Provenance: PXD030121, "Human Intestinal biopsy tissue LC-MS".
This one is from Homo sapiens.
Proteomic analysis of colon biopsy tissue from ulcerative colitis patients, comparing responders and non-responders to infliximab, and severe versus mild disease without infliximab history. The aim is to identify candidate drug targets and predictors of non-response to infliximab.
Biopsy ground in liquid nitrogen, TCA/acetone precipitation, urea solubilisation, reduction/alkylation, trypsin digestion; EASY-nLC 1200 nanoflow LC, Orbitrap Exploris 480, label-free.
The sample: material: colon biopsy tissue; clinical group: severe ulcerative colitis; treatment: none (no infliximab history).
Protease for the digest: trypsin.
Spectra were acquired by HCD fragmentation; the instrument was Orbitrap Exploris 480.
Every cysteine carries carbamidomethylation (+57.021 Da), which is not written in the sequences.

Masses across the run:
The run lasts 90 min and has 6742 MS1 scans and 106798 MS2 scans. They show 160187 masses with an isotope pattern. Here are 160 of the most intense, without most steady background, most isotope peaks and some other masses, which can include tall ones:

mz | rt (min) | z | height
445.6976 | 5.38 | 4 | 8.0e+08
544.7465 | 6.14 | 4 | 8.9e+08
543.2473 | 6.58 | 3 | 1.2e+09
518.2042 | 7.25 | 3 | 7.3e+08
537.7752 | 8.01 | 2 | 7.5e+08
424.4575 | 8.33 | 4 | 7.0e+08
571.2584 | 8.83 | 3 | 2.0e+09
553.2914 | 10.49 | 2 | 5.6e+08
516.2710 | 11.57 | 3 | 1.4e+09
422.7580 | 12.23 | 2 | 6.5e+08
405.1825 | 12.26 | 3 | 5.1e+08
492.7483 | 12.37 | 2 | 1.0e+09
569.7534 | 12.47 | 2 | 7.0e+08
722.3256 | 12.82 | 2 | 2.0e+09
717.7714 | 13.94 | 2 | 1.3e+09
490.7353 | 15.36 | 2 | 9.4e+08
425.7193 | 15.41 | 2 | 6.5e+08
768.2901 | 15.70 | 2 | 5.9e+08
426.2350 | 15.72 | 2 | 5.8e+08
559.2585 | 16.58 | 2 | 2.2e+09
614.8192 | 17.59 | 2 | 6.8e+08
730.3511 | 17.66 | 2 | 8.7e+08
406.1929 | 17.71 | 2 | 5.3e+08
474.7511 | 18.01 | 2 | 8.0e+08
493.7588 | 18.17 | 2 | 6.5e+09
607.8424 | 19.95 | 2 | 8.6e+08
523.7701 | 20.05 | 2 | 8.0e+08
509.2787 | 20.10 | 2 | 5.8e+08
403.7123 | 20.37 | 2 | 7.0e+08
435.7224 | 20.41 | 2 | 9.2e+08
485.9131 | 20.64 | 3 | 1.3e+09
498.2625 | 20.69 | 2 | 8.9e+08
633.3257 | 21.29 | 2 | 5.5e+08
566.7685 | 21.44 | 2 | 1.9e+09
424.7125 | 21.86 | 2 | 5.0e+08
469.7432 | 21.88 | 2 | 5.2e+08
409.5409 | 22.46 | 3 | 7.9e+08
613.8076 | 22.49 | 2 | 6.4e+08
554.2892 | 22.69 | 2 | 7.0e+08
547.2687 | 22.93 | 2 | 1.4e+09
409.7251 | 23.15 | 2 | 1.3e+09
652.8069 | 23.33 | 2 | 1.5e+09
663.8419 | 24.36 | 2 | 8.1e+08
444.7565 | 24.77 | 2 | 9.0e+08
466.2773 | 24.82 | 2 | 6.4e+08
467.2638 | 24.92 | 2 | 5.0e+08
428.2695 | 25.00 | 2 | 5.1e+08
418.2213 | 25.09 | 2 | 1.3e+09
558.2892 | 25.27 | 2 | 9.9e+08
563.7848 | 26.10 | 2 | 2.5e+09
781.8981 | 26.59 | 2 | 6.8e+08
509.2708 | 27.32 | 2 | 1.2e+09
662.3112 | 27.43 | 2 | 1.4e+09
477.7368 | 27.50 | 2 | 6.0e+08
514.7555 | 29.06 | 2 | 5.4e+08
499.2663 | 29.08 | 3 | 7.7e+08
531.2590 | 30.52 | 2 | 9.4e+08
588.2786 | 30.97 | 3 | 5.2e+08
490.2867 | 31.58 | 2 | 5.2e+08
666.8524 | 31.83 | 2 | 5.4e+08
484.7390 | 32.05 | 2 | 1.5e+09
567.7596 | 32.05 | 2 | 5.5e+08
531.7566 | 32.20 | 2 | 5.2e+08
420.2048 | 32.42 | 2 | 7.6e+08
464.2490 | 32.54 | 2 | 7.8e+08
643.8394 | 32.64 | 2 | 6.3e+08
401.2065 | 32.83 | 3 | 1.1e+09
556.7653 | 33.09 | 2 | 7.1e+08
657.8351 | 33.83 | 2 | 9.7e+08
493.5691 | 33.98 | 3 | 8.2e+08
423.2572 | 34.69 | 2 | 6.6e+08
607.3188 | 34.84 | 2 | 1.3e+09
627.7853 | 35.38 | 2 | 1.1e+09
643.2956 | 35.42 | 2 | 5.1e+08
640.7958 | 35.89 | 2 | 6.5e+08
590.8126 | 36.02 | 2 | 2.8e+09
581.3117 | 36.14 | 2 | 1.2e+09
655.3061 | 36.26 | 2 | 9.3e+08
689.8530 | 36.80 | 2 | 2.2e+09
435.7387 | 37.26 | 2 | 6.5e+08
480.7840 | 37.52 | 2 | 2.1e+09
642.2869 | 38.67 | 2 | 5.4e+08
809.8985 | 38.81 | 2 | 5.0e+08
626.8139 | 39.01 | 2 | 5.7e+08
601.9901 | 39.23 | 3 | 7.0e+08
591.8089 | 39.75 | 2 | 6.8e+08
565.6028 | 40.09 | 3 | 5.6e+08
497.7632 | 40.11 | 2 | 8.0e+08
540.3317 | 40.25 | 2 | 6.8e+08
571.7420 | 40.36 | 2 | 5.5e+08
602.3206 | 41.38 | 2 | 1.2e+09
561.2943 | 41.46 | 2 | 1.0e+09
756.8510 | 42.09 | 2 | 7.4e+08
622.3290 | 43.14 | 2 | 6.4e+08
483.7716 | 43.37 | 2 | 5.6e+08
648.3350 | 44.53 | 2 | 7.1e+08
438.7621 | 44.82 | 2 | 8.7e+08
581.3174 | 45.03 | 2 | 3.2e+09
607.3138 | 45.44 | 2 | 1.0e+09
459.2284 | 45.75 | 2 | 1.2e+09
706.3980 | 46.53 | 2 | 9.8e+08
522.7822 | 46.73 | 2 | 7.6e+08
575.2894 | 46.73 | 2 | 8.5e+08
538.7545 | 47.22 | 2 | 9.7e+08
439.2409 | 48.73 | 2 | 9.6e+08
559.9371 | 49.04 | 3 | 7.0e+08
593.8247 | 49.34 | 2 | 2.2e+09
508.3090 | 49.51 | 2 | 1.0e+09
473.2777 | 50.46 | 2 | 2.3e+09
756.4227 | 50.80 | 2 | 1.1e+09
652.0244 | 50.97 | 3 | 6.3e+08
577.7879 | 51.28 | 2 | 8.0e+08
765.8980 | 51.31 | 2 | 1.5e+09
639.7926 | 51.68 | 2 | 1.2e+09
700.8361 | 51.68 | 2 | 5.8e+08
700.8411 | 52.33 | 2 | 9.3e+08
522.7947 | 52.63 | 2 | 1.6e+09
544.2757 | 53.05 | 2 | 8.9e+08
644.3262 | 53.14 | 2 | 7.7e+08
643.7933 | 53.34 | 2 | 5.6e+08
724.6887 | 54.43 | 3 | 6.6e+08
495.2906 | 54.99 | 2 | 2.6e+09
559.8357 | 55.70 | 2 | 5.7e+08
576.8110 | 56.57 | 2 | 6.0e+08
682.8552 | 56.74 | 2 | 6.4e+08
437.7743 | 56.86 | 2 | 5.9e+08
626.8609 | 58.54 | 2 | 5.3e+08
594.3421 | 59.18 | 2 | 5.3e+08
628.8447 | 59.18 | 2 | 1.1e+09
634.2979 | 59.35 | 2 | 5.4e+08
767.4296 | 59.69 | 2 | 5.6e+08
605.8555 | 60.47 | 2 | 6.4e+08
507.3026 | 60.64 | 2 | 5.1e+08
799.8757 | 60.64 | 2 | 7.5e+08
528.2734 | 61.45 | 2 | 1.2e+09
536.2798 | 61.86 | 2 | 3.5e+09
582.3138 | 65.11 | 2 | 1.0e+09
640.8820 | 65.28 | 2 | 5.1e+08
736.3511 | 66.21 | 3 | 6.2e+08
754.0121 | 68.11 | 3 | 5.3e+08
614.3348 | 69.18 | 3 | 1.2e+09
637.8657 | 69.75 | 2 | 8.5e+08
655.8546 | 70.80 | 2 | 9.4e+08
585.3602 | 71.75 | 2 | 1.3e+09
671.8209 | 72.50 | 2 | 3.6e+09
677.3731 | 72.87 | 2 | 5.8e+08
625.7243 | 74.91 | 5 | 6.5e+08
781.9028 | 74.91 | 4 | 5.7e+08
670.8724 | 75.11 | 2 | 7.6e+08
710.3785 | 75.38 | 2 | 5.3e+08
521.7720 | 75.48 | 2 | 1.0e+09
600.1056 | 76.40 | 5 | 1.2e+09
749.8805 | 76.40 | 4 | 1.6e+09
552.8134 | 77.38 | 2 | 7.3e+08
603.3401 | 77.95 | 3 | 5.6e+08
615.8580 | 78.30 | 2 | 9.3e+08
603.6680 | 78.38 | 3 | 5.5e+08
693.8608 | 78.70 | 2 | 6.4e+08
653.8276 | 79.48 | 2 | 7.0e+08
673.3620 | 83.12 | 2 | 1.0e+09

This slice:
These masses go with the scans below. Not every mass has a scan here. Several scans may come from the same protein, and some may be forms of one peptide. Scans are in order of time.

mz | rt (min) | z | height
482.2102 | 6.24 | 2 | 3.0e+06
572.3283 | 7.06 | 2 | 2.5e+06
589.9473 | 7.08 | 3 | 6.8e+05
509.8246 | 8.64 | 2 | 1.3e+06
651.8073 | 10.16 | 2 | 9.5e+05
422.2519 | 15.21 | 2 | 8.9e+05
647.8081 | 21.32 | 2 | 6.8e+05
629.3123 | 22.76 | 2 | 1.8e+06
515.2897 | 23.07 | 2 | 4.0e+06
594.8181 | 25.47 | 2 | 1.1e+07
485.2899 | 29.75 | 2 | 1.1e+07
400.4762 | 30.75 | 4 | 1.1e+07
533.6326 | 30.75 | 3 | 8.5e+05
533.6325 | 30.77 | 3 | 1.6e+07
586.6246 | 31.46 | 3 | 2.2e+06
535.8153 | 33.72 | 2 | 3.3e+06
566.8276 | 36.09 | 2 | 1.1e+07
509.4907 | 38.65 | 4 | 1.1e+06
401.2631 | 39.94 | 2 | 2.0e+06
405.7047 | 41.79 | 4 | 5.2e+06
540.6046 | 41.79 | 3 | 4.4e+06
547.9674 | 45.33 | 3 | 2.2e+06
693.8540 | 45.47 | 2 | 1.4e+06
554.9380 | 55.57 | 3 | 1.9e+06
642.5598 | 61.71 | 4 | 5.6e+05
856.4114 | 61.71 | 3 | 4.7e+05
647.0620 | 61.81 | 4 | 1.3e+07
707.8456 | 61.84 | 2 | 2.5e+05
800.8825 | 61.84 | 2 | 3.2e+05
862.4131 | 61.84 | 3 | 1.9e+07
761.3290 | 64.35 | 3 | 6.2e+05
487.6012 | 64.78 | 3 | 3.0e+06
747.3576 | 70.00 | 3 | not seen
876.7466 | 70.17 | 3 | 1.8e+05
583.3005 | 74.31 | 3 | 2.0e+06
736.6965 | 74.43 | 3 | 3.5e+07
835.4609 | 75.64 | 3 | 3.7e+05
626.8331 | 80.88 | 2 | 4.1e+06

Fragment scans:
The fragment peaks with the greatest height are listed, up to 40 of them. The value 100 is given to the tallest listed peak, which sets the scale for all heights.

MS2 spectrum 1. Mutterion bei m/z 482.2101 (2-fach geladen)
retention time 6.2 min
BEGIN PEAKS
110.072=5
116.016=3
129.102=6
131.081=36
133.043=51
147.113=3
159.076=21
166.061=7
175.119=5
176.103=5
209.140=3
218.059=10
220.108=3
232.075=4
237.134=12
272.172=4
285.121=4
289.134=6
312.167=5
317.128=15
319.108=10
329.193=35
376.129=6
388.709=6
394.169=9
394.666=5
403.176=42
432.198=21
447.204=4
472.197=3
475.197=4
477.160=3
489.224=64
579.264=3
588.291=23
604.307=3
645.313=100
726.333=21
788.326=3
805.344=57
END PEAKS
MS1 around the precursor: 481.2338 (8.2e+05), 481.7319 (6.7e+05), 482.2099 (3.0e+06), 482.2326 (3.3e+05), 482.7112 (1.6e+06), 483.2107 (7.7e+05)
Sequences that fit:
1) SACGVCPGR	near certain, 99%
From: Large ribosomal subunit protein eL34 (RPL34, P49207)
Identified fragments:
131.081	a2
133.043	imm. C(cam)
159.076	b2
175.119	y1
218.059	int CG
232.075	int AC
312.167	y3-NH3
317.128	int CGV
319.108	b3
329.193	y3
376.129	b4
394.666	y7-NH3++
403.176	y7++
447.204	a5
472.197	y4-NH3
475.197	b5
477.160	int CGVC
489.224	y4
588.291	y5
645.313	y6
805.344	y7

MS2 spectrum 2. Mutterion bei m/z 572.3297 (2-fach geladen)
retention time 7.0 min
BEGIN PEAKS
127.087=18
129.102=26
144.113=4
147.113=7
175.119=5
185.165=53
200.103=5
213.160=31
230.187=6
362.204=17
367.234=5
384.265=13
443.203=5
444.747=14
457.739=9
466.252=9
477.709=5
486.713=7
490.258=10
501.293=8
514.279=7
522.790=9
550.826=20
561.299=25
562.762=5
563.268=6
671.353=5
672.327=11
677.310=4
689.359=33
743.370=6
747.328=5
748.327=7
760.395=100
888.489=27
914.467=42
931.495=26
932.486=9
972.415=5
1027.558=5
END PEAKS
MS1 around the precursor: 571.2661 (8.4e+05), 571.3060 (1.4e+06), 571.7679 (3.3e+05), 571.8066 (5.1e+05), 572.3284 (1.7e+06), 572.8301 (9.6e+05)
Sequences that fit:
1) VLK(carb)AQAQSQK	very likely, 90%
From: Large ribosomal subunit protein eL34 (RPL34, P49207)
Identified fragments:
129.102	y1-H2O
147.113	y1
185.165	a2
200.103	int AQ
213.160	b2
362.204	y3
367.234	b3-NH3
384.265	b3
457.739	y8-NH3++
466.252	y8++
490.258	y4
514.279	y9-NH3++
522.790	y9++
561.299	y5
671.353	y6-H2O
672.327	y6-NH3
689.359	y6
743.370	y7-NH3
760.395	y7
914.467	y8-NH3
931.495	y8
1027.558	y9-NH3

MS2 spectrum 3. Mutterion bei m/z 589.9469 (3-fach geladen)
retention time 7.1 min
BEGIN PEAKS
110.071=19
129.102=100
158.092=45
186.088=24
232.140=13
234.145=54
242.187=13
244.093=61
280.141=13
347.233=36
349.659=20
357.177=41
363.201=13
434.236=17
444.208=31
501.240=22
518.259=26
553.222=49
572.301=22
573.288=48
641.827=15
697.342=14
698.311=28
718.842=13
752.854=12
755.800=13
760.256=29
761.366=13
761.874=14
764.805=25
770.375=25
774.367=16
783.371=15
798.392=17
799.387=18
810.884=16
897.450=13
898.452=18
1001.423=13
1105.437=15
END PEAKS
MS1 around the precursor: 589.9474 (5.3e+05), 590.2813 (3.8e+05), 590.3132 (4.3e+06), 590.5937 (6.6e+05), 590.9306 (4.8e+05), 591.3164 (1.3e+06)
Sequences that fit:
1) NAEQYKDQADK(carb)ASTR	long shot, 15%
2) NAEQYK(carb)DQADKASTR	long shot, 10%
3) (carb)-NAEQYKDQADKASTR	long shot, 5%
4) anything else	likely, 70%
From: Myosin-9 (MYH9, P35579), if the peptide is right
Identified fragments, taking the likeliest candidate:
158.092	a2
186.088	b2
363.201	y3
434.236	y4
573.288	y10-NH3++
718.842	y12-NH3++
774.367	y7-NH3
783.371	y13-NH3++

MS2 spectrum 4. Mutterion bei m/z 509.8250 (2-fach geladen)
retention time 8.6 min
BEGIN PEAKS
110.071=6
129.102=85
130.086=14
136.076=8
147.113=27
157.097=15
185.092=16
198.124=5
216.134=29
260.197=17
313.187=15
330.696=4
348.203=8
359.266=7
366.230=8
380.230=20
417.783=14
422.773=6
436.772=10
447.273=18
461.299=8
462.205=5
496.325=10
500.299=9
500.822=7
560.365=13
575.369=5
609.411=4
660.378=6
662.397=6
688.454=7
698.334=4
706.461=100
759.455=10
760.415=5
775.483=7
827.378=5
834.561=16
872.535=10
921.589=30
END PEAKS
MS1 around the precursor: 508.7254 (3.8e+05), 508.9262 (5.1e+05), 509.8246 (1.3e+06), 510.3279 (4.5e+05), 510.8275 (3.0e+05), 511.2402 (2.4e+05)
Sequences that fit:
1) PSKPLHVIK	near certain, 99%
From: WD repeat-containing protein 1 (WDR1, O75083)
Identified fragments:
110.071	imm. H
129.102	y1-H2O
130.086	y1-NH3
147.113	y1
157.097	a2
185.092	b2
198.124	int SK-H2O
216.134	int SK
260.197	y2
313.187	b3
330.696	b6++
348.203	int PLH
359.266	y3
380.230	b7++
417.783	y7++
436.772	b8++
447.273	int PLHV
461.299	y8++
496.325	y4
500.822	p-H2O++
609.411	y5
660.378	b6
706.461	y6
759.455	b7
834.561	y7
872.535	b8
921.589	y8

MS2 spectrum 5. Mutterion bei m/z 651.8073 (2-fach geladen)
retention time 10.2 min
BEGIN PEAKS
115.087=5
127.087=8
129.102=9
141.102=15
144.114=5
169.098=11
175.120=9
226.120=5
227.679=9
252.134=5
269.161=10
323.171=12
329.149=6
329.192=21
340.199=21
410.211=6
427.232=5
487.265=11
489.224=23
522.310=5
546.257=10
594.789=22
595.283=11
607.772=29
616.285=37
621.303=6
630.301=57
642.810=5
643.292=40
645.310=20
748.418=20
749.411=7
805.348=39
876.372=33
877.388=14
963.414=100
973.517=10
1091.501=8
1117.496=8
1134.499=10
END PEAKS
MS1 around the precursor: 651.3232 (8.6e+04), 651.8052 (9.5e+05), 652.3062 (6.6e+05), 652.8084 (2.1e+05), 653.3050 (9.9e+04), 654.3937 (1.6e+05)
Relative to scan 1, the neutral mass is about 339.19 Da heavier. Shared peaks include that scan's y1, y3, y4, y6 and y7.
Sequences that fit:
1) APK(carb)SACGVCPGR	likely, 75%
2) (carb)-APKSACGVCPGR	long shot, 10%
From: Large ribosomal subunit protein eL34 (RPL34, P49207)
Identified fragments, taking the likeliest candidate:
141.102	a2
169.098	b2
175.120	y1
269.161	int PK(carb)
323.171	b3-NH3
329.192	y3
340.199	b3
410.211	b4-NH3
427.232	b4
489.224	y4
607.772	y11-NH3++
616.285	y11++
642.810	p-H2O++
643.292	p-NH3++
645.310	y6
805.348	y7
876.372	y8
963.414	y9
1117.496	y10-NH3
1134.499	y10

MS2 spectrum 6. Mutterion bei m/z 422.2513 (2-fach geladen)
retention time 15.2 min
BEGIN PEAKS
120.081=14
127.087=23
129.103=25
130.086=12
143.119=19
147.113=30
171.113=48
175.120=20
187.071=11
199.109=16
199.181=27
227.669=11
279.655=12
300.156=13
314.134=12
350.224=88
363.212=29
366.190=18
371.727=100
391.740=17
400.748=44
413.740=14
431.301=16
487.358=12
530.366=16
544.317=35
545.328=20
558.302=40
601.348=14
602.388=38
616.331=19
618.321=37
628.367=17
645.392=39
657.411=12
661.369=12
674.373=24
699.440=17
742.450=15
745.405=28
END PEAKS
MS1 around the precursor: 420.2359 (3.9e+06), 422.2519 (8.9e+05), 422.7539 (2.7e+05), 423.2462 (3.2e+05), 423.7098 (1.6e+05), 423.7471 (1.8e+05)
Sequences that fit:
1) TPDVLK(carb)K	very likely, 90%
From: Stress-induced-phosphoprotein 1 (STIP1, P31948)
Identified fragments:
129.103	y1-H2O
130.086	y1-NH3
147.113	y1
171.113	a2
199.109	b2
314.134	b3
363.212	y6-NH3++
371.727	y6++
413.740	p-NH3++
431.301	y3
530.366	y4
628.367	y5-NH3
645.392	y5
742.450	y6

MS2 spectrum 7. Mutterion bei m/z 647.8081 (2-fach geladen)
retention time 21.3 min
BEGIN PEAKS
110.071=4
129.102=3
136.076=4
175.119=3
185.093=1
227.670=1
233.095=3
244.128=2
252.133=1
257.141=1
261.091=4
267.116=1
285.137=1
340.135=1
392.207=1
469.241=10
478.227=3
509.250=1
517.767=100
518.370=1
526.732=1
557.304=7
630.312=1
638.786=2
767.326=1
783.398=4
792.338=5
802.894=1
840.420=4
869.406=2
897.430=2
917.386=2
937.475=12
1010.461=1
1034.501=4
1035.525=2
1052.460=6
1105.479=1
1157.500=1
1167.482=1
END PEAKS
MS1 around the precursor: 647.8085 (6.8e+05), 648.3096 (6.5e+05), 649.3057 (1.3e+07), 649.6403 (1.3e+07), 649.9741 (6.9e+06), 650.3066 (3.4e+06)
Sequences that fit:
1) EMPPGPEPPTSR	near certain, 99%
From: Docking protein 3 (DOK3, Q7L591)
Identified fragments:
175.119	y1
233.095	a2
252.133	int PPG
261.091	b2
340.135	b3-H2O
392.207	y7++
469.241	y9++
478.227	int PPGPE
509.250	y10-NH3++
517.767	y10++
557.304	y5
783.398	y7
840.420	y8
937.475	y9

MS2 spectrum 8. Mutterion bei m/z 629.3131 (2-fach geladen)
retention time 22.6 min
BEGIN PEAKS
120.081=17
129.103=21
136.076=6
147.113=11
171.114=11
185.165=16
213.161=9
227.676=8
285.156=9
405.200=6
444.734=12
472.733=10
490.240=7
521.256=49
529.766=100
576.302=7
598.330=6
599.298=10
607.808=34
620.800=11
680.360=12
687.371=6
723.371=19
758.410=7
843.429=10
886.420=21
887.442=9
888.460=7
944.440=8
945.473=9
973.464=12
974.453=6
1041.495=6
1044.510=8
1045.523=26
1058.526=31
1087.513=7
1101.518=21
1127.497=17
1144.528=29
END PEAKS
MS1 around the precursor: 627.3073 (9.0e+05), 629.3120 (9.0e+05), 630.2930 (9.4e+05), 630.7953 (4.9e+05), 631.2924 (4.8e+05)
Sequences that fit:
1) IGNSYFK(carb)EEK	very likely, 90%
From: Stress-induced-phosphoprotein 1 (STIP1, P31948)
Identified fragments:
120.081	imm. F
129.103	y1-H2O
136.076	imm. Y
147.113	y1
171.114	b2
285.156	b3
405.200	y3
576.302	y4
620.800	p-NH3++
723.371	y5
973.464	y7
1087.513	y8
1127.497	y9-NH3
1144.528	y9

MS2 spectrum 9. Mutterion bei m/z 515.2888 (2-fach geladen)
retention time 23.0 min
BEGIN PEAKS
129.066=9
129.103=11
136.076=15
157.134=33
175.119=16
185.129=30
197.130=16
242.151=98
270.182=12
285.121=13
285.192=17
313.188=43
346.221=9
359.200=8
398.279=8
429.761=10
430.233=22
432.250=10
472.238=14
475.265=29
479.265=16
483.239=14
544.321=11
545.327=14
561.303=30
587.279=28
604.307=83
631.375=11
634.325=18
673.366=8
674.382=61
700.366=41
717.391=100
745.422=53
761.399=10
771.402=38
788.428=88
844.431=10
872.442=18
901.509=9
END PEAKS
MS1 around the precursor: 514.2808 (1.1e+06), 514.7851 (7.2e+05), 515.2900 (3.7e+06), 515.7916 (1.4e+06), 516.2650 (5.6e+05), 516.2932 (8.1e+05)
Sequences that fit:
1) GALALEEK(carb)R	very likely, 90%
From: Myosin-9 (MYH9, P35579)
Identified fragments:
129.066	b2
157.134	int AL-CO
175.119	y1
185.129	int AL
242.151	b3
285.192	a4
313.188	b4
346.221	y2
359.200	y5++
475.265	y3
587.279	y4-NH3
604.307	y4
700.366	y5-NH3
717.391	y5
771.402	y6-NH3
788.428	y6
901.509	y7

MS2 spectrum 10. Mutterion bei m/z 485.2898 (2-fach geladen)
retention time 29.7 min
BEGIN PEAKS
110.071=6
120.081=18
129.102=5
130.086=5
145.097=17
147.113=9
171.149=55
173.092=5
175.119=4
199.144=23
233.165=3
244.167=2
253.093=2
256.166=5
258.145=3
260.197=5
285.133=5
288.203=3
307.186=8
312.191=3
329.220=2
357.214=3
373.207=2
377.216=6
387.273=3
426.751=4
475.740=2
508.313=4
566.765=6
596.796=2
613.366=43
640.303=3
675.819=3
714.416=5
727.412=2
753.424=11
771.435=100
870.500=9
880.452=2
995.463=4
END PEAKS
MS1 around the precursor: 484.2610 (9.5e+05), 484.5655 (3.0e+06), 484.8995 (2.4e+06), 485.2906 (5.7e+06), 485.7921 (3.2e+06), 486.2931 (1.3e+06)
Sequences that fit:
1) VVGTPEVLR	near certain, 99%
From: EH domain-containing protein 2 (EHD2, Q9NZN4)
Identified fragments:
171.149	a2
175.119	y1
199.144	b2
256.166	b3
258.145	int VGT
288.203	y2
307.186	y5++
329.220	a4
357.214	b4
377.216	y7-H2O++
387.273	y3
426.751	y8-H2O++
613.366	y5
714.416	y6
753.424	y7-H2O
771.435	y7
870.500	y8

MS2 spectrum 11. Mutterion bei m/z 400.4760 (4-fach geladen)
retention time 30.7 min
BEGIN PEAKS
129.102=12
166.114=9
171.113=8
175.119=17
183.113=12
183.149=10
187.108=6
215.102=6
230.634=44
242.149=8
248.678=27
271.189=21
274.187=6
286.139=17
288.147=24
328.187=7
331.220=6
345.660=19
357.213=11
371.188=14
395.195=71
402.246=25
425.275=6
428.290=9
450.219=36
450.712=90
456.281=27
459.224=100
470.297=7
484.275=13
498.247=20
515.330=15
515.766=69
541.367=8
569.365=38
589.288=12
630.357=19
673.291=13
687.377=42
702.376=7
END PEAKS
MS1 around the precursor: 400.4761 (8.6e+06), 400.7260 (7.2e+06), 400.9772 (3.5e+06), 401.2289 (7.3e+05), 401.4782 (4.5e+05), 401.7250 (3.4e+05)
Sequences that fit:
1) LKDVLLQVDDERR	near certain, 99%
From: Myosin-9 (MYH9, P35579)
Identified fragments:
166.114	y2++
175.119	y1
187.108	int DV-CO
215.102	int DV
230.634	y3++
242.149	int LQ
288.147	y4++
328.187	int DVL
331.220	y2
345.660	y5++
357.213	b3
395.195	y6++
450.219	y7-H2O++
450.712	y7-NH3++
456.281	b4
459.224	y7++
515.766	y8++
541.367	a5
569.365	b5
673.291	y5-NH3

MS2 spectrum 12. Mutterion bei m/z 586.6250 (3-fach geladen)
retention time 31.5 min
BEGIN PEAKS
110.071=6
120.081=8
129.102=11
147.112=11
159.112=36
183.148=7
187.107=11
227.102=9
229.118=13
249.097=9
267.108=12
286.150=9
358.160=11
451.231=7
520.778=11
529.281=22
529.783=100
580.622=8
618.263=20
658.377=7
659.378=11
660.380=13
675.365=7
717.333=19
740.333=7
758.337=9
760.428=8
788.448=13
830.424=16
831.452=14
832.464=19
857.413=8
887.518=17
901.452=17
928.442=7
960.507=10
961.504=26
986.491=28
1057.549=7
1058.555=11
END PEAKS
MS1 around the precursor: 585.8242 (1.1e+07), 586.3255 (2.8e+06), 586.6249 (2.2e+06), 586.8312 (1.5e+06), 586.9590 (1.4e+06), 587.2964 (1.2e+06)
Sequences that fit:
1) EHSVFTGVAIVHCSSK	near certain, 99%
From: Probable bifunctional dTTP/UTP pyrophosphatase/methyltransferase protein (ASMTL, O95671)
Identified fragments:
110.071	imm. H
120.081	imm. F
129.102	y1-H2O
147.112	y1
249.097	b2-H2O
267.108	b2
451.231	y8++
529.281	y10++
580.622	p-H2O+++
618.263	y5
717.333	y6
740.333	b7-H2O
758.337	b7
830.424	y7
857.413	b8
901.452	y8
928.442	b9
1057.549	y10

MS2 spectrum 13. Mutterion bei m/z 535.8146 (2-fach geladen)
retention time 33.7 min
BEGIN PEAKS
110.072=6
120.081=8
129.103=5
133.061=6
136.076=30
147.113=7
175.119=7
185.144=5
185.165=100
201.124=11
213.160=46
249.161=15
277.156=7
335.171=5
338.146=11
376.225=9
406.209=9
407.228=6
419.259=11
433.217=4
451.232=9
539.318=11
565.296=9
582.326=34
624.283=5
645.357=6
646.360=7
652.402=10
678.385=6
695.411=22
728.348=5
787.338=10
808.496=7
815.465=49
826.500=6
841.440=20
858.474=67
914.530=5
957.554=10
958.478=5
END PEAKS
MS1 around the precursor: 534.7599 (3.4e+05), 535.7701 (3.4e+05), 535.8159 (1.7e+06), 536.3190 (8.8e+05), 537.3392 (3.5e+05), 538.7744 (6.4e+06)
Sequences that fit:
1) IVYLYTK(carb)K	very likely, 90%
From: Large ribosomal subunit protein eL34 (RPL34, P49207)
Identified fragments:
129.103	y1-H2O
136.076	imm. Y
147.113	y1
185.165	a2
213.160	b2
249.161	int YL-CO
277.156	int YL
376.225	b3
419.259	y3
565.296	y4-NH3
582.326	y4
678.385	y5-NH3
695.411	y5
841.440	y6-NH3
858.474	y6

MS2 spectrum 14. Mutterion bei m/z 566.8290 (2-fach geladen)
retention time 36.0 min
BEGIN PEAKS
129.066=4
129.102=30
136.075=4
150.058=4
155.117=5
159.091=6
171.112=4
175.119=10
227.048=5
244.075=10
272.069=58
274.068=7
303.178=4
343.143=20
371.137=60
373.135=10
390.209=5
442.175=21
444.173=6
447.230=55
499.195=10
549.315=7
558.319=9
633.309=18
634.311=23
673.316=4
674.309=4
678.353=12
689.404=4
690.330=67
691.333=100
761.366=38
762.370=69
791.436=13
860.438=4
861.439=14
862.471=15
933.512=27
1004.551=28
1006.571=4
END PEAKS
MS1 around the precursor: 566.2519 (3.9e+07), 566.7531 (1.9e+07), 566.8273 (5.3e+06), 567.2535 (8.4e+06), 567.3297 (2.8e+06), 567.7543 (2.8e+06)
Sequences that fit:
1) KAAALEFLNR	very likely, 90%
From: Stress-induced-phosphoprotein 1 (STIP1, P31948)
Identified fragments:
175.119	y1
549.315	y4
558.319	p-NH3++
678.353	y5
791.436	y6
862.471	y7
933.512	y8
1004.551	y9

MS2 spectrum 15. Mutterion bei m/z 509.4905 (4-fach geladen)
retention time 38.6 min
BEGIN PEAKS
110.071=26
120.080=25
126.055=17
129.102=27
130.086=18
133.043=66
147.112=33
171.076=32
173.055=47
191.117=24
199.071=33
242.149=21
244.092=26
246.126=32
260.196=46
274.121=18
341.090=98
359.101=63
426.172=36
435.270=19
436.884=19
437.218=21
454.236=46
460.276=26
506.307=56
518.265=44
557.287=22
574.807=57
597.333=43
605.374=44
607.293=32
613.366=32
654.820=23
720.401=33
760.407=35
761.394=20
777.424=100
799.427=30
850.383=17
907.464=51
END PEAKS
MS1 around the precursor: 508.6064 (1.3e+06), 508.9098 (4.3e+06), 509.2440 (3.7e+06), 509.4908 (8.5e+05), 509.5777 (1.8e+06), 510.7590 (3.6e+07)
Sequences that fit:
1) HSSNPPLESHVGWVMDSR	toss-up, 60%
2) KLCNSQSYYNGDPFITK	long shot, 20%
3) anything else	long shot, 20%
From: La-related protein 1 (LARP1, Q6PKG0), if the peptide is right
Identified fragments, taking the likeliest candidate:
110.071	imm. H
426.172	b4
607.293	y5
850.383	y7

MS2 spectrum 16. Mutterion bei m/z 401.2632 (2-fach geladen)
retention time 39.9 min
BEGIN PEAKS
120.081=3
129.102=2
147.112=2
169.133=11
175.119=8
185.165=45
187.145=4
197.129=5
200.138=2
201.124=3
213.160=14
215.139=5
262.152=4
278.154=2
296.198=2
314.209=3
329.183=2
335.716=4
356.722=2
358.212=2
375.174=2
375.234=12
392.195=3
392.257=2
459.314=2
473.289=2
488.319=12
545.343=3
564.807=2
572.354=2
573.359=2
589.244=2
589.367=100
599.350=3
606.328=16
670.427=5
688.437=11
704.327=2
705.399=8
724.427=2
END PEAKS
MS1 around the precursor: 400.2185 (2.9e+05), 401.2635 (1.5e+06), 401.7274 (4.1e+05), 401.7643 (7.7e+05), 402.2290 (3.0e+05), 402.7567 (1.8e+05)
Sequences that fit:
1) LVTLLSR	very likely, 90%
2) LVTLISR	long shot, 5%
From: Docking protein 3 (DOK3, Q7L591) (or a close relative)
Identified fragments, taking the likeliest candidate:
175.119	y1
185.165	a2
187.145	int TL-CO
197.129	int TL-H2O
201.124	int VT
213.160	b2
215.139	int TL
262.152	y2
296.198	b3-H2O
314.209	b3
335.716	y6-H2O++
358.212	y3-NH3
375.234	y3
392.257	p-H2O++
488.319	y4
589.367	y5
670.427	y6-H2O
688.437	y6

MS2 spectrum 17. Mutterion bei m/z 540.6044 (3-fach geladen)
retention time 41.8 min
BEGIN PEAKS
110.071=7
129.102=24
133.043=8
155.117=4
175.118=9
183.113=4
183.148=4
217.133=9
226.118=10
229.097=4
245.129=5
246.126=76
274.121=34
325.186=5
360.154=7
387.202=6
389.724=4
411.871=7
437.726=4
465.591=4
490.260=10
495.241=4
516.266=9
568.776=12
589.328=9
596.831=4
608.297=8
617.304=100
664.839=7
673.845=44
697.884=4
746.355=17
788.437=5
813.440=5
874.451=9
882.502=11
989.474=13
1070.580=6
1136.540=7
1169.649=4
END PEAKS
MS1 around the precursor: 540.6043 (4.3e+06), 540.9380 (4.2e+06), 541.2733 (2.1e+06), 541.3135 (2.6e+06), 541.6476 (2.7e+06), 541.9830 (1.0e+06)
Sequences that fit:
1) CILPFDKETGFHR	near certain, 98%
From: SRA stem-loop-interacting RNA-binding protein, mitochondrial (SLIRP, Q9GZT3)
Identified fragments:
110.071	imm. H
133.043	a1
175.118	y1
217.133	int PF-CO
245.129	int PF
246.126	a2
274.121	b2
360.154	int PFD
387.202	b3
411.871	y10+++
437.726	b7++
495.241	y8++
516.266	y4
568.776	y9++
608.297	y10-H2O++
664.839	y11-H2O++
673.845	y11++
746.355	b6
874.451	b7
989.474	y8
1136.540	y9

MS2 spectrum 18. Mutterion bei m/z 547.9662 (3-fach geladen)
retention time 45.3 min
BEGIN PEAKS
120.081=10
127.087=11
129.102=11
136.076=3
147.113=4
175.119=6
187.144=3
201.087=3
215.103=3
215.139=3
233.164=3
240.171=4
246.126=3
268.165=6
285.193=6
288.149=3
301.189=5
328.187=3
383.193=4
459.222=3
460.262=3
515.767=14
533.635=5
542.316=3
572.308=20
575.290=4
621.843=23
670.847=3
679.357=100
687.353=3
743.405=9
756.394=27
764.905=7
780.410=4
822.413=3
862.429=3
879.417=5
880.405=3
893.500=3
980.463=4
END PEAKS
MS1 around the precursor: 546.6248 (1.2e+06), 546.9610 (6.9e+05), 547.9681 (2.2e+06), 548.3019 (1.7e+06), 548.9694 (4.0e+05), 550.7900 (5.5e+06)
Against scan 11, the neutral mass is about 43.00 Da heavier. The peaks in common include that scan's y1, y4++, y7++ and y8++.
Sequences that fit:
1) LK(carb)DVLLQVDDERR	very likely, 85%
2) anything else	long shot, 15%
From: Myosin-9 (MYH9, P35579)
Identified fragments:
175.119	y1
215.103	int DV
268.165	b2-NH3
285.193	b2
288.149	y4++
328.187	int DVL
383.193	b3-NH3
459.222	y7++
460.262	y3
515.767	y8++
572.308	y9++
575.290	y4
621.843	y10++
670.847	y11-NH3++
679.357	y11++
756.394	y12-NH3++
764.905	y12++

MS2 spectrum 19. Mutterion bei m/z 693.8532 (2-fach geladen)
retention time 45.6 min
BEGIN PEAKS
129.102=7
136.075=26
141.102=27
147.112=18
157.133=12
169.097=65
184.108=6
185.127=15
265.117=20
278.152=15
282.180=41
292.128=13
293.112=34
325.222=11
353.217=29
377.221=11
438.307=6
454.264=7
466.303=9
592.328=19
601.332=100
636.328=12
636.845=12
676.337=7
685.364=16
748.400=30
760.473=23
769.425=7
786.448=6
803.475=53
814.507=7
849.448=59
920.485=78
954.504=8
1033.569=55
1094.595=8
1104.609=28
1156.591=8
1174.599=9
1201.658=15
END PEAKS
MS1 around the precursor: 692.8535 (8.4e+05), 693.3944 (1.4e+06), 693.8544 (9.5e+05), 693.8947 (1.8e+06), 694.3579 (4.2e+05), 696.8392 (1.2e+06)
Sequences that fit:
1) YEYQPFAGK(carb)IK	toss-up, 40%
2) anything else	toss-up, 60%
From: WD repeat-containing protein 1 (WDR1, O75083), if the peptide is right
Identified fragments:
129.102	y1-H2O
136.075	imm. Y
147.112	y1
265.117	a2
293.112	b2
786.448	y7-NH3
803.475	y7
1094.595	y9

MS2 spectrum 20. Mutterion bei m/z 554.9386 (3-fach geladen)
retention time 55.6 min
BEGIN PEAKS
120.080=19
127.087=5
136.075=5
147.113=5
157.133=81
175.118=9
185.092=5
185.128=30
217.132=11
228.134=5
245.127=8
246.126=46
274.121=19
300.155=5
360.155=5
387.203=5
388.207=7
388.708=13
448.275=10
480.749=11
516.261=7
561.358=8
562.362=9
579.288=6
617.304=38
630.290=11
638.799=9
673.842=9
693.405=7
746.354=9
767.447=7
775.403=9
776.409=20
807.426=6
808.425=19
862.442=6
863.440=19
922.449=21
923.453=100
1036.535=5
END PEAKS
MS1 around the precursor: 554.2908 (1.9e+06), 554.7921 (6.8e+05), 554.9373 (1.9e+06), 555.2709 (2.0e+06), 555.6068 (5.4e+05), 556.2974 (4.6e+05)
Against scan 17, the neutral mass is about 43.00 Da heavier. Shared peaks include that scan's b2, b3, b6, y1 and y4.
Sequences that fit:
1) CILPFDK(carb)ETGFHR	very likely, 85%
2) anything else	long shot, 15%
From: SRA stem-loop-interacting RNA-binding protein, mitochondrial (SLIRP, Q9GZT3)
Identified fragments:
120.080	imm. F
175.118	y1
246.126	a2
274.121	b2
300.155	y5-H2O++
360.155	int PFD
387.203	b3
516.261	y4
617.304	y5
630.290	y10-NH3++
638.799	y10++
746.354	b6

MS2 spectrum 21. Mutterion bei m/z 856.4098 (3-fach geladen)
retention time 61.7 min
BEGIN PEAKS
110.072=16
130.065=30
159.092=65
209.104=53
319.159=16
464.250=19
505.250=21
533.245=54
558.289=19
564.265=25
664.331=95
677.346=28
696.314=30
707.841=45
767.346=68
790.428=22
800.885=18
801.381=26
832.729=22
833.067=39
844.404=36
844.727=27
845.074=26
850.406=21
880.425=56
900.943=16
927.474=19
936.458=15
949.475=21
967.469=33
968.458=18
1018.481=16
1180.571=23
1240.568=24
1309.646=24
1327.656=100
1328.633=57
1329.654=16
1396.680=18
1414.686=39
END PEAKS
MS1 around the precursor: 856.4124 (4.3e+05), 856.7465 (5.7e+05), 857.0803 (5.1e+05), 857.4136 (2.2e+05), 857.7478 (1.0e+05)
Sequences that fit:
1) AHD(-h2o)GGIYAISWSPDSTHLLSASGDK	very likely, 85%
2) anything else	long shot, 15%
From: WD repeat-containing protein 1 (WDR1, O75083)
Identified fragments:
110.072	imm. H
159.092	imm. W
209.104	b2
319.159	y3
464.250	y9++
505.250	a6
533.245	b6
558.289	y11++
564.265	y6
664.331	y13++
677.346	y7
696.314	b7
707.841	y14++
767.346	b8
790.428	y8
800.885	y15++
801.381	y15++ iso1
832.729	y24+++
833.067	y24+++ iso1
844.404	y16++
850.406	p-H2O+++
880.425	b9
900.943	y17++
927.474	y9
936.458	y18++
967.469	b10
1240.568	b12
1309.646	y13-H2O
1327.656	y13
1396.680	y14-H2O
1414.686	y14

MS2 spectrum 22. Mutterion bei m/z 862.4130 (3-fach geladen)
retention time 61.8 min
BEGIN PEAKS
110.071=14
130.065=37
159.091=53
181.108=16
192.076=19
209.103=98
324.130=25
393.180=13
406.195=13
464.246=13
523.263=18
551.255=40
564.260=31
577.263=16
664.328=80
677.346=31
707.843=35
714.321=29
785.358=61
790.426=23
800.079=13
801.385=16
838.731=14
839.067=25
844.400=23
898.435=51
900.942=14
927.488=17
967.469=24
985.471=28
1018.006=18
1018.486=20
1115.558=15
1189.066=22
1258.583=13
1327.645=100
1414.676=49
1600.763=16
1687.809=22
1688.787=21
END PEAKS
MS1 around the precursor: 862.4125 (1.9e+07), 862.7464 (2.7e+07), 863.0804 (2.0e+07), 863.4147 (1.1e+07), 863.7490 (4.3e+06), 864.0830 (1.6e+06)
Compared with scan 21, the neutral mass is about 18.01 Da heavier. Recurring here: that scan's y9, y9++, y13, y13++, y14, y14++, y16++ and y17++. Moved by the same mass: that scan's b6 to 551.255, b7 to 714.321, b8 to 785.358, b9 to 898.435, b10 to 985.471.
Sequences that fit:
1) AHDGGIYAISWSPDSTHLLSASGDK	near certain, 99%
From: WD repeat-containing protein 1 (WDR1, O75083)
Identified fragments:
110.071	imm. H
159.091	imm. W
181.108	a2
209.103	b2
324.130	b3
393.180	b8++
406.195	y4
464.246	y9++
523.263	a6
551.255	b6
564.260	y6
664.328	y13++
677.346	y7
707.843	y14++
714.321	b7
785.358	b8
790.426	y8
838.731	y24+++
839.067	y24+++ iso1
844.400	y16++
898.435	b9
900.942	y17++
927.488	y9
967.469	b10-H2O
985.471	b10
1115.558	y11
1189.066	y23++
1258.583	b12
1327.645	y13
1414.676	y14
1600.763	y15
1687.809	y16

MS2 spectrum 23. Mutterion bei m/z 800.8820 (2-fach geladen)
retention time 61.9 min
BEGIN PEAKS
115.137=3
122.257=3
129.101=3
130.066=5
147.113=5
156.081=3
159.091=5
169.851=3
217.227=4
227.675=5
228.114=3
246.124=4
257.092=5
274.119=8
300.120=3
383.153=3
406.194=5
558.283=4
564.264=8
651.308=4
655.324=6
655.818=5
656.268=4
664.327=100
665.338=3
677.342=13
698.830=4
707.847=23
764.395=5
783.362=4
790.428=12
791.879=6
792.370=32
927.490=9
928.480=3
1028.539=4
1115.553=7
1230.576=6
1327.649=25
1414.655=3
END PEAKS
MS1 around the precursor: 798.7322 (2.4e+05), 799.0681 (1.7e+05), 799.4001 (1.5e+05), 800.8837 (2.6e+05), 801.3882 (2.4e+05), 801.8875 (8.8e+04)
Relative to scan 22, this peptide measures about 984.47 Da lighter. The two peak together, so the shorter may have broken off the longer in the ion source. Recurring here: that scan's y7, y8, y9, y11, y13, y13++, y14 and y14++. Shifted by that mass: that scan's b12 to 274.119 (b2 here).
Sequences that fit:
1) WSPDSTHLLSASGDK	near certain, 99%
From: WD repeat-containing protein 1 (WDR1, O75083)
Identified fragments:
129.101	y1-H2O
147.113	y1
159.091	imm. W
246.124	a2
274.119	b2
300.120	int SPD
406.194	y4
558.283	y11++
564.264	y6
651.308	int PDSTHL
655.324	y13-H2O++
655.818	y13-NH3++
656.268	b6-H2O
664.327	y13++
677.342	y7
698.830	y14-H2O++
707.847	y14++
790.428	y8
791.879	p-H2O++
792.370	p-NH3++
927.490	y9
1028.539	y10
1115.553	y11
1230.576	y12
1327.649	y13
1414.655	y14

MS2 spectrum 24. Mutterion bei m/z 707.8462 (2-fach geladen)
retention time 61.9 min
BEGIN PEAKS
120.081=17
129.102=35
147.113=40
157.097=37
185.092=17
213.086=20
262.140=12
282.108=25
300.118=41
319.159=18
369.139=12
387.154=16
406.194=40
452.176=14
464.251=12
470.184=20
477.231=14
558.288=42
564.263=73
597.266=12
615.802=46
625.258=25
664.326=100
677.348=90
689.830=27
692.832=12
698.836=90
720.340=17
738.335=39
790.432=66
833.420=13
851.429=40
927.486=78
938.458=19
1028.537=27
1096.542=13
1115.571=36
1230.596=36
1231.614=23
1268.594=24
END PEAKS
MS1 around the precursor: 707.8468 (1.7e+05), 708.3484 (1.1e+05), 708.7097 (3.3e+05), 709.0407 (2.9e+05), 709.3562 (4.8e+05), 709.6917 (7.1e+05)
Compared with scan 23, this peptide measures about 186.07 Da lighter. The two peak together, so the shorter may have broken off the longer in the ion source. Recurring here: scan 23's y7, y8, y9, y10, y11, y11++, y12 and y13++.
Sequences that fit:
1) SPDSTHLLSASGDK	near certain, 99%
From: WD repeat-containing protein 1 (WDR1, O75083)
Identified fragments:
129.102	y1-H2O
147.113	y1
157.097	a2
185.092	b2
213.086	int PD
262.140	y2
282.108	b3-H2O
300.118	b3
319.159	y3
369.139	b4-H2O
387.154	b4
406.194	y4
464.251	y9++
470.184	b5-H2O
477.231	y5
558.288	y11++
564.263	y6
597.266	a6
615.802	y12++
625.258	b6
664.326	y13++
677.348	y7
698.836	p-H2O++
720.340	b7-H2O
738.335	b7
790.432	y8
833.420	b8-H2O
851.429	b8
927.486	y9
938.458	b9
1028.537	y10
1115.571	y11
1230.596	y12

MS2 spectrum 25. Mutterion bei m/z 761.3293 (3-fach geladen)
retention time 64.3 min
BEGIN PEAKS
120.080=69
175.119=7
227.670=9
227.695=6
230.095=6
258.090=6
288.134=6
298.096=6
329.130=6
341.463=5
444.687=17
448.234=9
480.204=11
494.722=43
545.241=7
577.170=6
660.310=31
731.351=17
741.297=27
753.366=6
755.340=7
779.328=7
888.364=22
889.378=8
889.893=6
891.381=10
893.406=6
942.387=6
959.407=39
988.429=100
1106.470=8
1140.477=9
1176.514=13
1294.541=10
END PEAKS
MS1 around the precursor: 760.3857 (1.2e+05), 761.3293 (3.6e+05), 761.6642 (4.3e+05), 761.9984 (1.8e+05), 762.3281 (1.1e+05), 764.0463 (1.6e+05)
Sequences that fit:
1) CHSGEGLFAFSTPCAPDLCR	near certain, 99%
From: Docking protein 3 (DOK3, Q7L591)
Identified fragments:
120.080	imm. F
175.119	y1
230.095	int PC-CO
258.090	int PC
298.096	b2
329.130	int PCA
444.687	b8++
448.234	y3
480.204	b9++
494.722	y8++
545.241	y9++
660.310	y5
731.351	y6
741.297	b7
888.364	b8
891.381	y7
959.407	b9
988.429	y8
1106.470	b10
1176.514	y10
1294.541	b12

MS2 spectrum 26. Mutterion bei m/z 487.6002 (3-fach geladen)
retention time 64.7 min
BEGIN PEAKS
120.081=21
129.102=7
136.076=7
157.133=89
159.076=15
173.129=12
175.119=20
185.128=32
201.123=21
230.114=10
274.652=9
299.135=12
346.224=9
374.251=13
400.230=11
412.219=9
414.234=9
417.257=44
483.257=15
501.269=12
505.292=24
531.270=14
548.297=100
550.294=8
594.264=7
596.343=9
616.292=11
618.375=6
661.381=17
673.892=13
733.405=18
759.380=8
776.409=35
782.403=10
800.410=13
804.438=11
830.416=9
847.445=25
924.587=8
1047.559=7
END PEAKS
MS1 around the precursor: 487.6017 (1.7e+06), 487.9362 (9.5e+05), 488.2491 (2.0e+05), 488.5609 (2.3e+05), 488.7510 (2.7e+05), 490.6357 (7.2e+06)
Sequences that fit:
1) AITGASLADIMAK(carb)R	very likely, 90%
From: Large ribosomal subunit protein eL24 (RPL24, P83731)
Identified fragments:
157.133	a2
159.076	int TG
173.129	int SL-CO
175.119	y1
185.128	b2
201.123	int SL
230.114	int TGA
274.652	y4++
400.230	y3-NH3
414.234	b5
417.257	y3
483.257	b6-H2O
501.269	b6
531.270	y4-NH3
548.297	y4
596.343	b7-H2O
661.381	y5
759.380	y6-NH3
776.409	y6
782.403	b9-H2O
800.410	b9
830.416	y7-NH3
847.445	y7
1047.559	y9

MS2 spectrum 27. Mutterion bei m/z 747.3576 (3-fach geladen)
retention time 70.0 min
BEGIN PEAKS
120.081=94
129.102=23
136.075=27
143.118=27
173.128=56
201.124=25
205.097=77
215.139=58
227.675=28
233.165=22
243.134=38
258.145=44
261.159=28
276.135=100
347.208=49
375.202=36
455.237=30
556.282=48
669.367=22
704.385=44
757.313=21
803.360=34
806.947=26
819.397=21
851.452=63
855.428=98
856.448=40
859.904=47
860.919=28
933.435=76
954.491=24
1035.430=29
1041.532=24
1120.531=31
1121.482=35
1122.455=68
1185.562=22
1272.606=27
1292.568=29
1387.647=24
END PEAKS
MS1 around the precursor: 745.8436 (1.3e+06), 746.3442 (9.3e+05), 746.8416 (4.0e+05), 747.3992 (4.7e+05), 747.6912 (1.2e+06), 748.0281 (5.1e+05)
Sequences that fit:
1) FGAVFLW(diox)DSGSSVGEITGHNK	very likely, 90%
From: WD repeat-containing protein 1 (WDR1, O75083)
Identified fragments:
120.081	imm. F
129.102	y1-H2O
205.097	b2
215.139	int IT
243.134	int EI
261.159	y2
276.135	b3
347.208	a4
375.202	b4
455.237	y4
556.282	y5
669.367	y6
803.360	y15++
855.428	y8
859.904	y16++
933.435	y17++
954.491	y9
1041.532	y10
1120.531	p++
1272.606	y13
1387.647	y14

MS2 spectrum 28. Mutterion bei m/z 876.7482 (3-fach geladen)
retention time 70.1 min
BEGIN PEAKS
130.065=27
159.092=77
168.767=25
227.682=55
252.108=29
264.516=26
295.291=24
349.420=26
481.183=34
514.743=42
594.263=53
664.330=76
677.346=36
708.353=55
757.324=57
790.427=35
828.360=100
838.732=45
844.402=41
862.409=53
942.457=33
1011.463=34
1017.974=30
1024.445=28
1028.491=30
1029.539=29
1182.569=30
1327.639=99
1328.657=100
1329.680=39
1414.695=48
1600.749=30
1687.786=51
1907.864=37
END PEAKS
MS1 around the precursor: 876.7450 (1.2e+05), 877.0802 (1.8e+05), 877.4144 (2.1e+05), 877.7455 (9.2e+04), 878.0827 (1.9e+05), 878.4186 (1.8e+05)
Sequences that fit:
1) (carb)-AHDGGIYAISWSPDSTHLLSASGDK	toss-up, 40%
2) anything else	toss-up, 60%
From: WD repeat-containing protein 1 (WDR1, O75083), if the peptide is right
Identified fragments:
159.092	imm. W
252.108	b2
481.183	b5
514.743	b10++
594.263	b6
664.330	y13++
677.346	y7
757.324	b7
790.427	y8
828.360	b8
838.732	y24+++
844.402	y16++
1017.974	y19++
1028.491	b10
1327.639	y13
1414.695	y14
1600.749	y15
1687.786	y16

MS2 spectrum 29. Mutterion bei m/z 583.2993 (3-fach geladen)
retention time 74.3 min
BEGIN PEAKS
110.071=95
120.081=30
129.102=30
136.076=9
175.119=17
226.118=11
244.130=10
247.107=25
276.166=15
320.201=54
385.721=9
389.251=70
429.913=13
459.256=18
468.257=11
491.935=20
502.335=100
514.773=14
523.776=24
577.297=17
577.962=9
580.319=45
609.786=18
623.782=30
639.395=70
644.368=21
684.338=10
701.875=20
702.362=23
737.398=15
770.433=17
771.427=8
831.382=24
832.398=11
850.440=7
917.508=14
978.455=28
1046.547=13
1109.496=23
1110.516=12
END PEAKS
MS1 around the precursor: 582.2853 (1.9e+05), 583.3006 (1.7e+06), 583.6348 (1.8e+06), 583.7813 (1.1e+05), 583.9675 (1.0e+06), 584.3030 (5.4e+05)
Sequences that fit:
1) (pyro)-QYADKLEFMHILTR	near certain, 99%
From: Caspase-3 (CASP3, P42574)
Identified fragments:
110.071	imm. H
120.081	imm. F
136.076	imm. Y
175.119	y1
244.130	int DK
247.107	a2
276.166	y2
320.201	y5++
385.721	y6++
389.251	y3
459.256	y7++
468.257	y11+++
491.935	y12+++
502.335	y4
514.773	y8-H2O++
523.776	y8++
577.297	p-H2O+++
580.319	y9++
623.782	b10++
639.395	y5
644.368	y10++
684.338	b6-H2O
701.875	y11++
737.398	y12++
770.433	y6
831.382	b7
917.508	y7
978.455	b8
1046.547	y8
1109.496	b9

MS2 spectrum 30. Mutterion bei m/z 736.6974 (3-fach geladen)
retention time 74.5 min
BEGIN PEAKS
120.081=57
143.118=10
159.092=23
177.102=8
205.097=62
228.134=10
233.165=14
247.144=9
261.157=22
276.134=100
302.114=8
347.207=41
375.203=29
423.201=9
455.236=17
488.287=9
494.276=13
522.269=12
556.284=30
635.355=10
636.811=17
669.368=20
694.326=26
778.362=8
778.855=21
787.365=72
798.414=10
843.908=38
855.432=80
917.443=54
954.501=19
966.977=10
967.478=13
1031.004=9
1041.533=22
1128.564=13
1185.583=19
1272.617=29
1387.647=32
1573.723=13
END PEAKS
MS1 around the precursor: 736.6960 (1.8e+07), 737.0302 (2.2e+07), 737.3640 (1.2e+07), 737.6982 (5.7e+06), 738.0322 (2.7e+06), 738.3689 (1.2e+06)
Relative to scan 27, this peptide measures about 31.98 Da lighter. The peaks in common include that scan's y4, y5, y6, y8, y9, y10, y13 and y14. Moved by the same mass, divided by the ion's charge: scan 27's y15++ to 787.365, y16++ to 843.908, y17++ to 917.443.
Sequences that fit:
1) FGAVFLWDSGSSVGEITGHNK	near certain, 99%
From: WD repeat-containing protein 1 (WDR1, O75083)
Identified fragments:
120.081	imm. F
159.092	imm. W
177.102	a2
205.097	b2
228.134	int GAV
247.144	int VF
261.157	y2
276.134	b3
302.114	int WD
347.207	a4
375.203	b4
455.236	y4
494.276	a5
522.269	b5
556.284	y5
635.355	b6
636.811	y13++
669.368	y6
694.326	y14++
778.362	y15-H2O++
778.855	y15-NH3++
787.365	y15++
798.414	y7
843.908	y16++
855.432	y8
917.443	y17++
954.501	y9
966.977	y18++
967.478	y18++ iso1
1031.004	y20++
1041.533	y10
1128.564	y11
1185.583	y12
1272.617	y13
1387.647	y14
1573.723	y15

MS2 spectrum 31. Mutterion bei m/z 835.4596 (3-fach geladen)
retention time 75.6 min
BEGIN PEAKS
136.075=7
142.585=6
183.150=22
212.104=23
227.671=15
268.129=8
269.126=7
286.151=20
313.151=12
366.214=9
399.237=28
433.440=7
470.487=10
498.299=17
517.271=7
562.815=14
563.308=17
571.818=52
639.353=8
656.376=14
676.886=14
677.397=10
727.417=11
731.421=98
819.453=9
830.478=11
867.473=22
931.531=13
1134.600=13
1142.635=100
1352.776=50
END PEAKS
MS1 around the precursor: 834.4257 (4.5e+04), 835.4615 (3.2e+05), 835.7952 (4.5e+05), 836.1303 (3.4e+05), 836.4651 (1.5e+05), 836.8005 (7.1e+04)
Sequences that fit:
1) (carb)-NKLVGTPNPSTPLPNTVPQFIAR	likely, 70%
2) NK(carb)LVGTPNPSTPLPNTVPQFIAR	long shot, 15%
From: RNA-binding protein with multiple splicing (RBPMS, Q93062)
Identified fragments, taking the likeliest candidate:
212.104	int PN
269.126	b2-NH3
286.151	b2
313.151	int TPN
366.214	y6++
399.237	b3
498.299	b4
517.271	b10-H2O++
562.815	y10-H2O++
563.308	y10-NH3++
571.818	y10++
639.353	b6-NH3
656.376	b6
676.886	y12++
727.417	y13++
731.421	y6
819.453	y15++
830.478	y7
867.473	b8
931.531	y8
1134.600	b11-H2O
1142.635	y10
1352.776	y12

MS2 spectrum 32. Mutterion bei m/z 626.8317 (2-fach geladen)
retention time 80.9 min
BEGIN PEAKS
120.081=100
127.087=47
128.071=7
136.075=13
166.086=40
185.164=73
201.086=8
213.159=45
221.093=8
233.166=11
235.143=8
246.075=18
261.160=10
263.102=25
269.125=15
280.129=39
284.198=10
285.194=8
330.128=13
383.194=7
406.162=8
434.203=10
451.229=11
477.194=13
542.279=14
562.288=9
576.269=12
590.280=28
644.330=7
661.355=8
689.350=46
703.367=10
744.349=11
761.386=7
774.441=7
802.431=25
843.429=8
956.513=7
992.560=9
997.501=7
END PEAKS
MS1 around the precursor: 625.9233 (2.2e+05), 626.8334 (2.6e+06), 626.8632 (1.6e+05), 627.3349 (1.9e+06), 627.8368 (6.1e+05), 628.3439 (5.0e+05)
Sequences that fit:
1) IVAEEFLK(carb)NF	very likely, 90%
From: Actin-related protein 2/3 complex subunit 4 (ARPC4, P59998)
Identified fragments:
120.081	imm. F
166.086	y1
185.164	a2
201.086	int AE
213.159	b2
233.166	int FL-CO
261.160	int FL
263.102	y2-NH3
280.129	y2
284.198	b3
285.194	int LK(carb)
330.128	int AEE
406.162	int EEF
434.203	y3-NH3
451.229	y3
477.194	int AEEF
542.279	b5
661.355	a6
689.350	b6
774.441	a7
802.431	b7
956.513	b8-NH3

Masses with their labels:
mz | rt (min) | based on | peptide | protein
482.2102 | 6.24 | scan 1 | SACGVCPGR | RPL34
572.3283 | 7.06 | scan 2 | VLK(carb)AQAQSQK | RPL34
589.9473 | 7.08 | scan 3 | NAEQYKDQADK(carb)ASTR (only a guess) | MYH9, if the peptide is right
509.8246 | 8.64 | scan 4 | PSKPLHVIK | WDR1
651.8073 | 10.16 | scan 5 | APK(carb)SACGVCPGR (site uncertain) | RPL34
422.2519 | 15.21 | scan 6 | TPDVLK(carb)K | STIP1
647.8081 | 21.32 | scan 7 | EMPPGPEPPTSR | DOK3
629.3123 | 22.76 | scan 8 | IGNSYFK(carb)EEK | STIP1
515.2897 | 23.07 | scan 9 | GALALEEK(carb)R | MYH9
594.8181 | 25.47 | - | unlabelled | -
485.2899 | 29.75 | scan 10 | VVGTPEVLR | EHD2
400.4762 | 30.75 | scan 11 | LKDVLLQVDDERR | MYH9
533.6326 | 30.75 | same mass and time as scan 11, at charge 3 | LKDVLLQVDDERR | MYH9
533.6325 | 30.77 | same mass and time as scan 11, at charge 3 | LKDVLLQVDDERR | MYH9
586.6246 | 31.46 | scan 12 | EHSVFTGVAIVHCSSK | ASMTL
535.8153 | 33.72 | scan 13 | IVYLYTK(carb)K | RPL34
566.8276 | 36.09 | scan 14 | KAAALEFLNR | STIP1
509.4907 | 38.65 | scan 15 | HSSNPPLESHVGWVMDSR (uncertain) | LARP1, if the peptide is right
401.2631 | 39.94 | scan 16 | LVTLLSR | DOK3 (or a close relative)
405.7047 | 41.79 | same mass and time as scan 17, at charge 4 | CILPFDKETGFHR | SLIRP
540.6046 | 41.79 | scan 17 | CILPFDKETGFHR | SLIRP
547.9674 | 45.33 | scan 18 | LK(carb)DVLLQVDDERR | MYH9
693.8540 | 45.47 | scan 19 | YEYQPFAGK(carb)IK (only a guess) | WDR1, if the peptide is right
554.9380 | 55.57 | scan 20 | CILPFDK(carb)ETGFHR | SLIRP
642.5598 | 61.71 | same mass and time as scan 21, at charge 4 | AHD(-h2o)GGIYAISWSPDSTHLLSASGDK | WDR1
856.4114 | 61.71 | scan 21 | AHD(-h2o)GGIYAISWSPDSTHLLSASGDK | WDR1
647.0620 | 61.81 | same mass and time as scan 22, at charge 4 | AHDGGIYAISWSPDSTHLLSASGDK | WDR1
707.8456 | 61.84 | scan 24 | SPDSTHLLSASGDK | WDR1
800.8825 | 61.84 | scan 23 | WSPDSTHLLSASGDK | WDR1
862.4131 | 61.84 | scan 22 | AHDGGIYAISWSPDSTHLLSASGDK | WDR1
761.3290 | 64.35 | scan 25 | CHSGEGLFAFSTPCAPDLCR | DOK3
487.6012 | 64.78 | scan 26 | AITGASLADIMAK(carb)R | RPL24
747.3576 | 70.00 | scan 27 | FGAVFLW(diox)DSGSSVGEITGHNK | WDR1
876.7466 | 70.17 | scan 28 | (carb)-AHDGGIYAISWSPDSTHLLSASGDK (only a guess) | WDR1, if the peptide is right
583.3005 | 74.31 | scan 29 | (pyro)-QYADKLEFMHILTR | CASP3
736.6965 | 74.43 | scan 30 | FGAVFLWDSGSSVGEITGHNK | WDR1
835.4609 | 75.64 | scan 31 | (carb)-NKLVGTPNPSTPLPNTVPQFIAR (site uncertain) | RBPMS
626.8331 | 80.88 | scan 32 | IVAEEFLK(carb)NF | ARPC4

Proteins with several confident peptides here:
- Scans 1, 2, 5 and 13: 4 peptides of Large ribosomal subunit protein eL34 (RPL34, P49207). These scans cover residues 30-37, 41-52 and 106-115 of its 117 residues.
- Scans 4, 21, 22, 23, 24, 27 and 30: 5 peptides of WD repeat-containing protein 1 (WDR1, O75083). These scans cover residues 127-147, 232-256 and 309-317 of its 606 residues. Scans 19 and 28 may belong here too.
- Scans 6, 8 and 14: 3 peptides of Stress-induced-phosphoprotein 1 (STIP1, P31948). These scans cover residues 78-87, 306-315 and 332-338 of its 543 residues.
- Scans 7, 16 and 25: 3 peptides of Docking protein 3 (DOK3, Q7L591). These scans cover residues 282-301, 342-353 and 478-484 of its 496 residues. 1 of the peptides could also come from a close relative.
- Scans 9, 11 and 18: 2 peptides of Myosin-9 (MYH9, P35579). These scans cover residues 1717-1725 and 1844-1856 of its 1960 residues. Scan 3 may belong here too.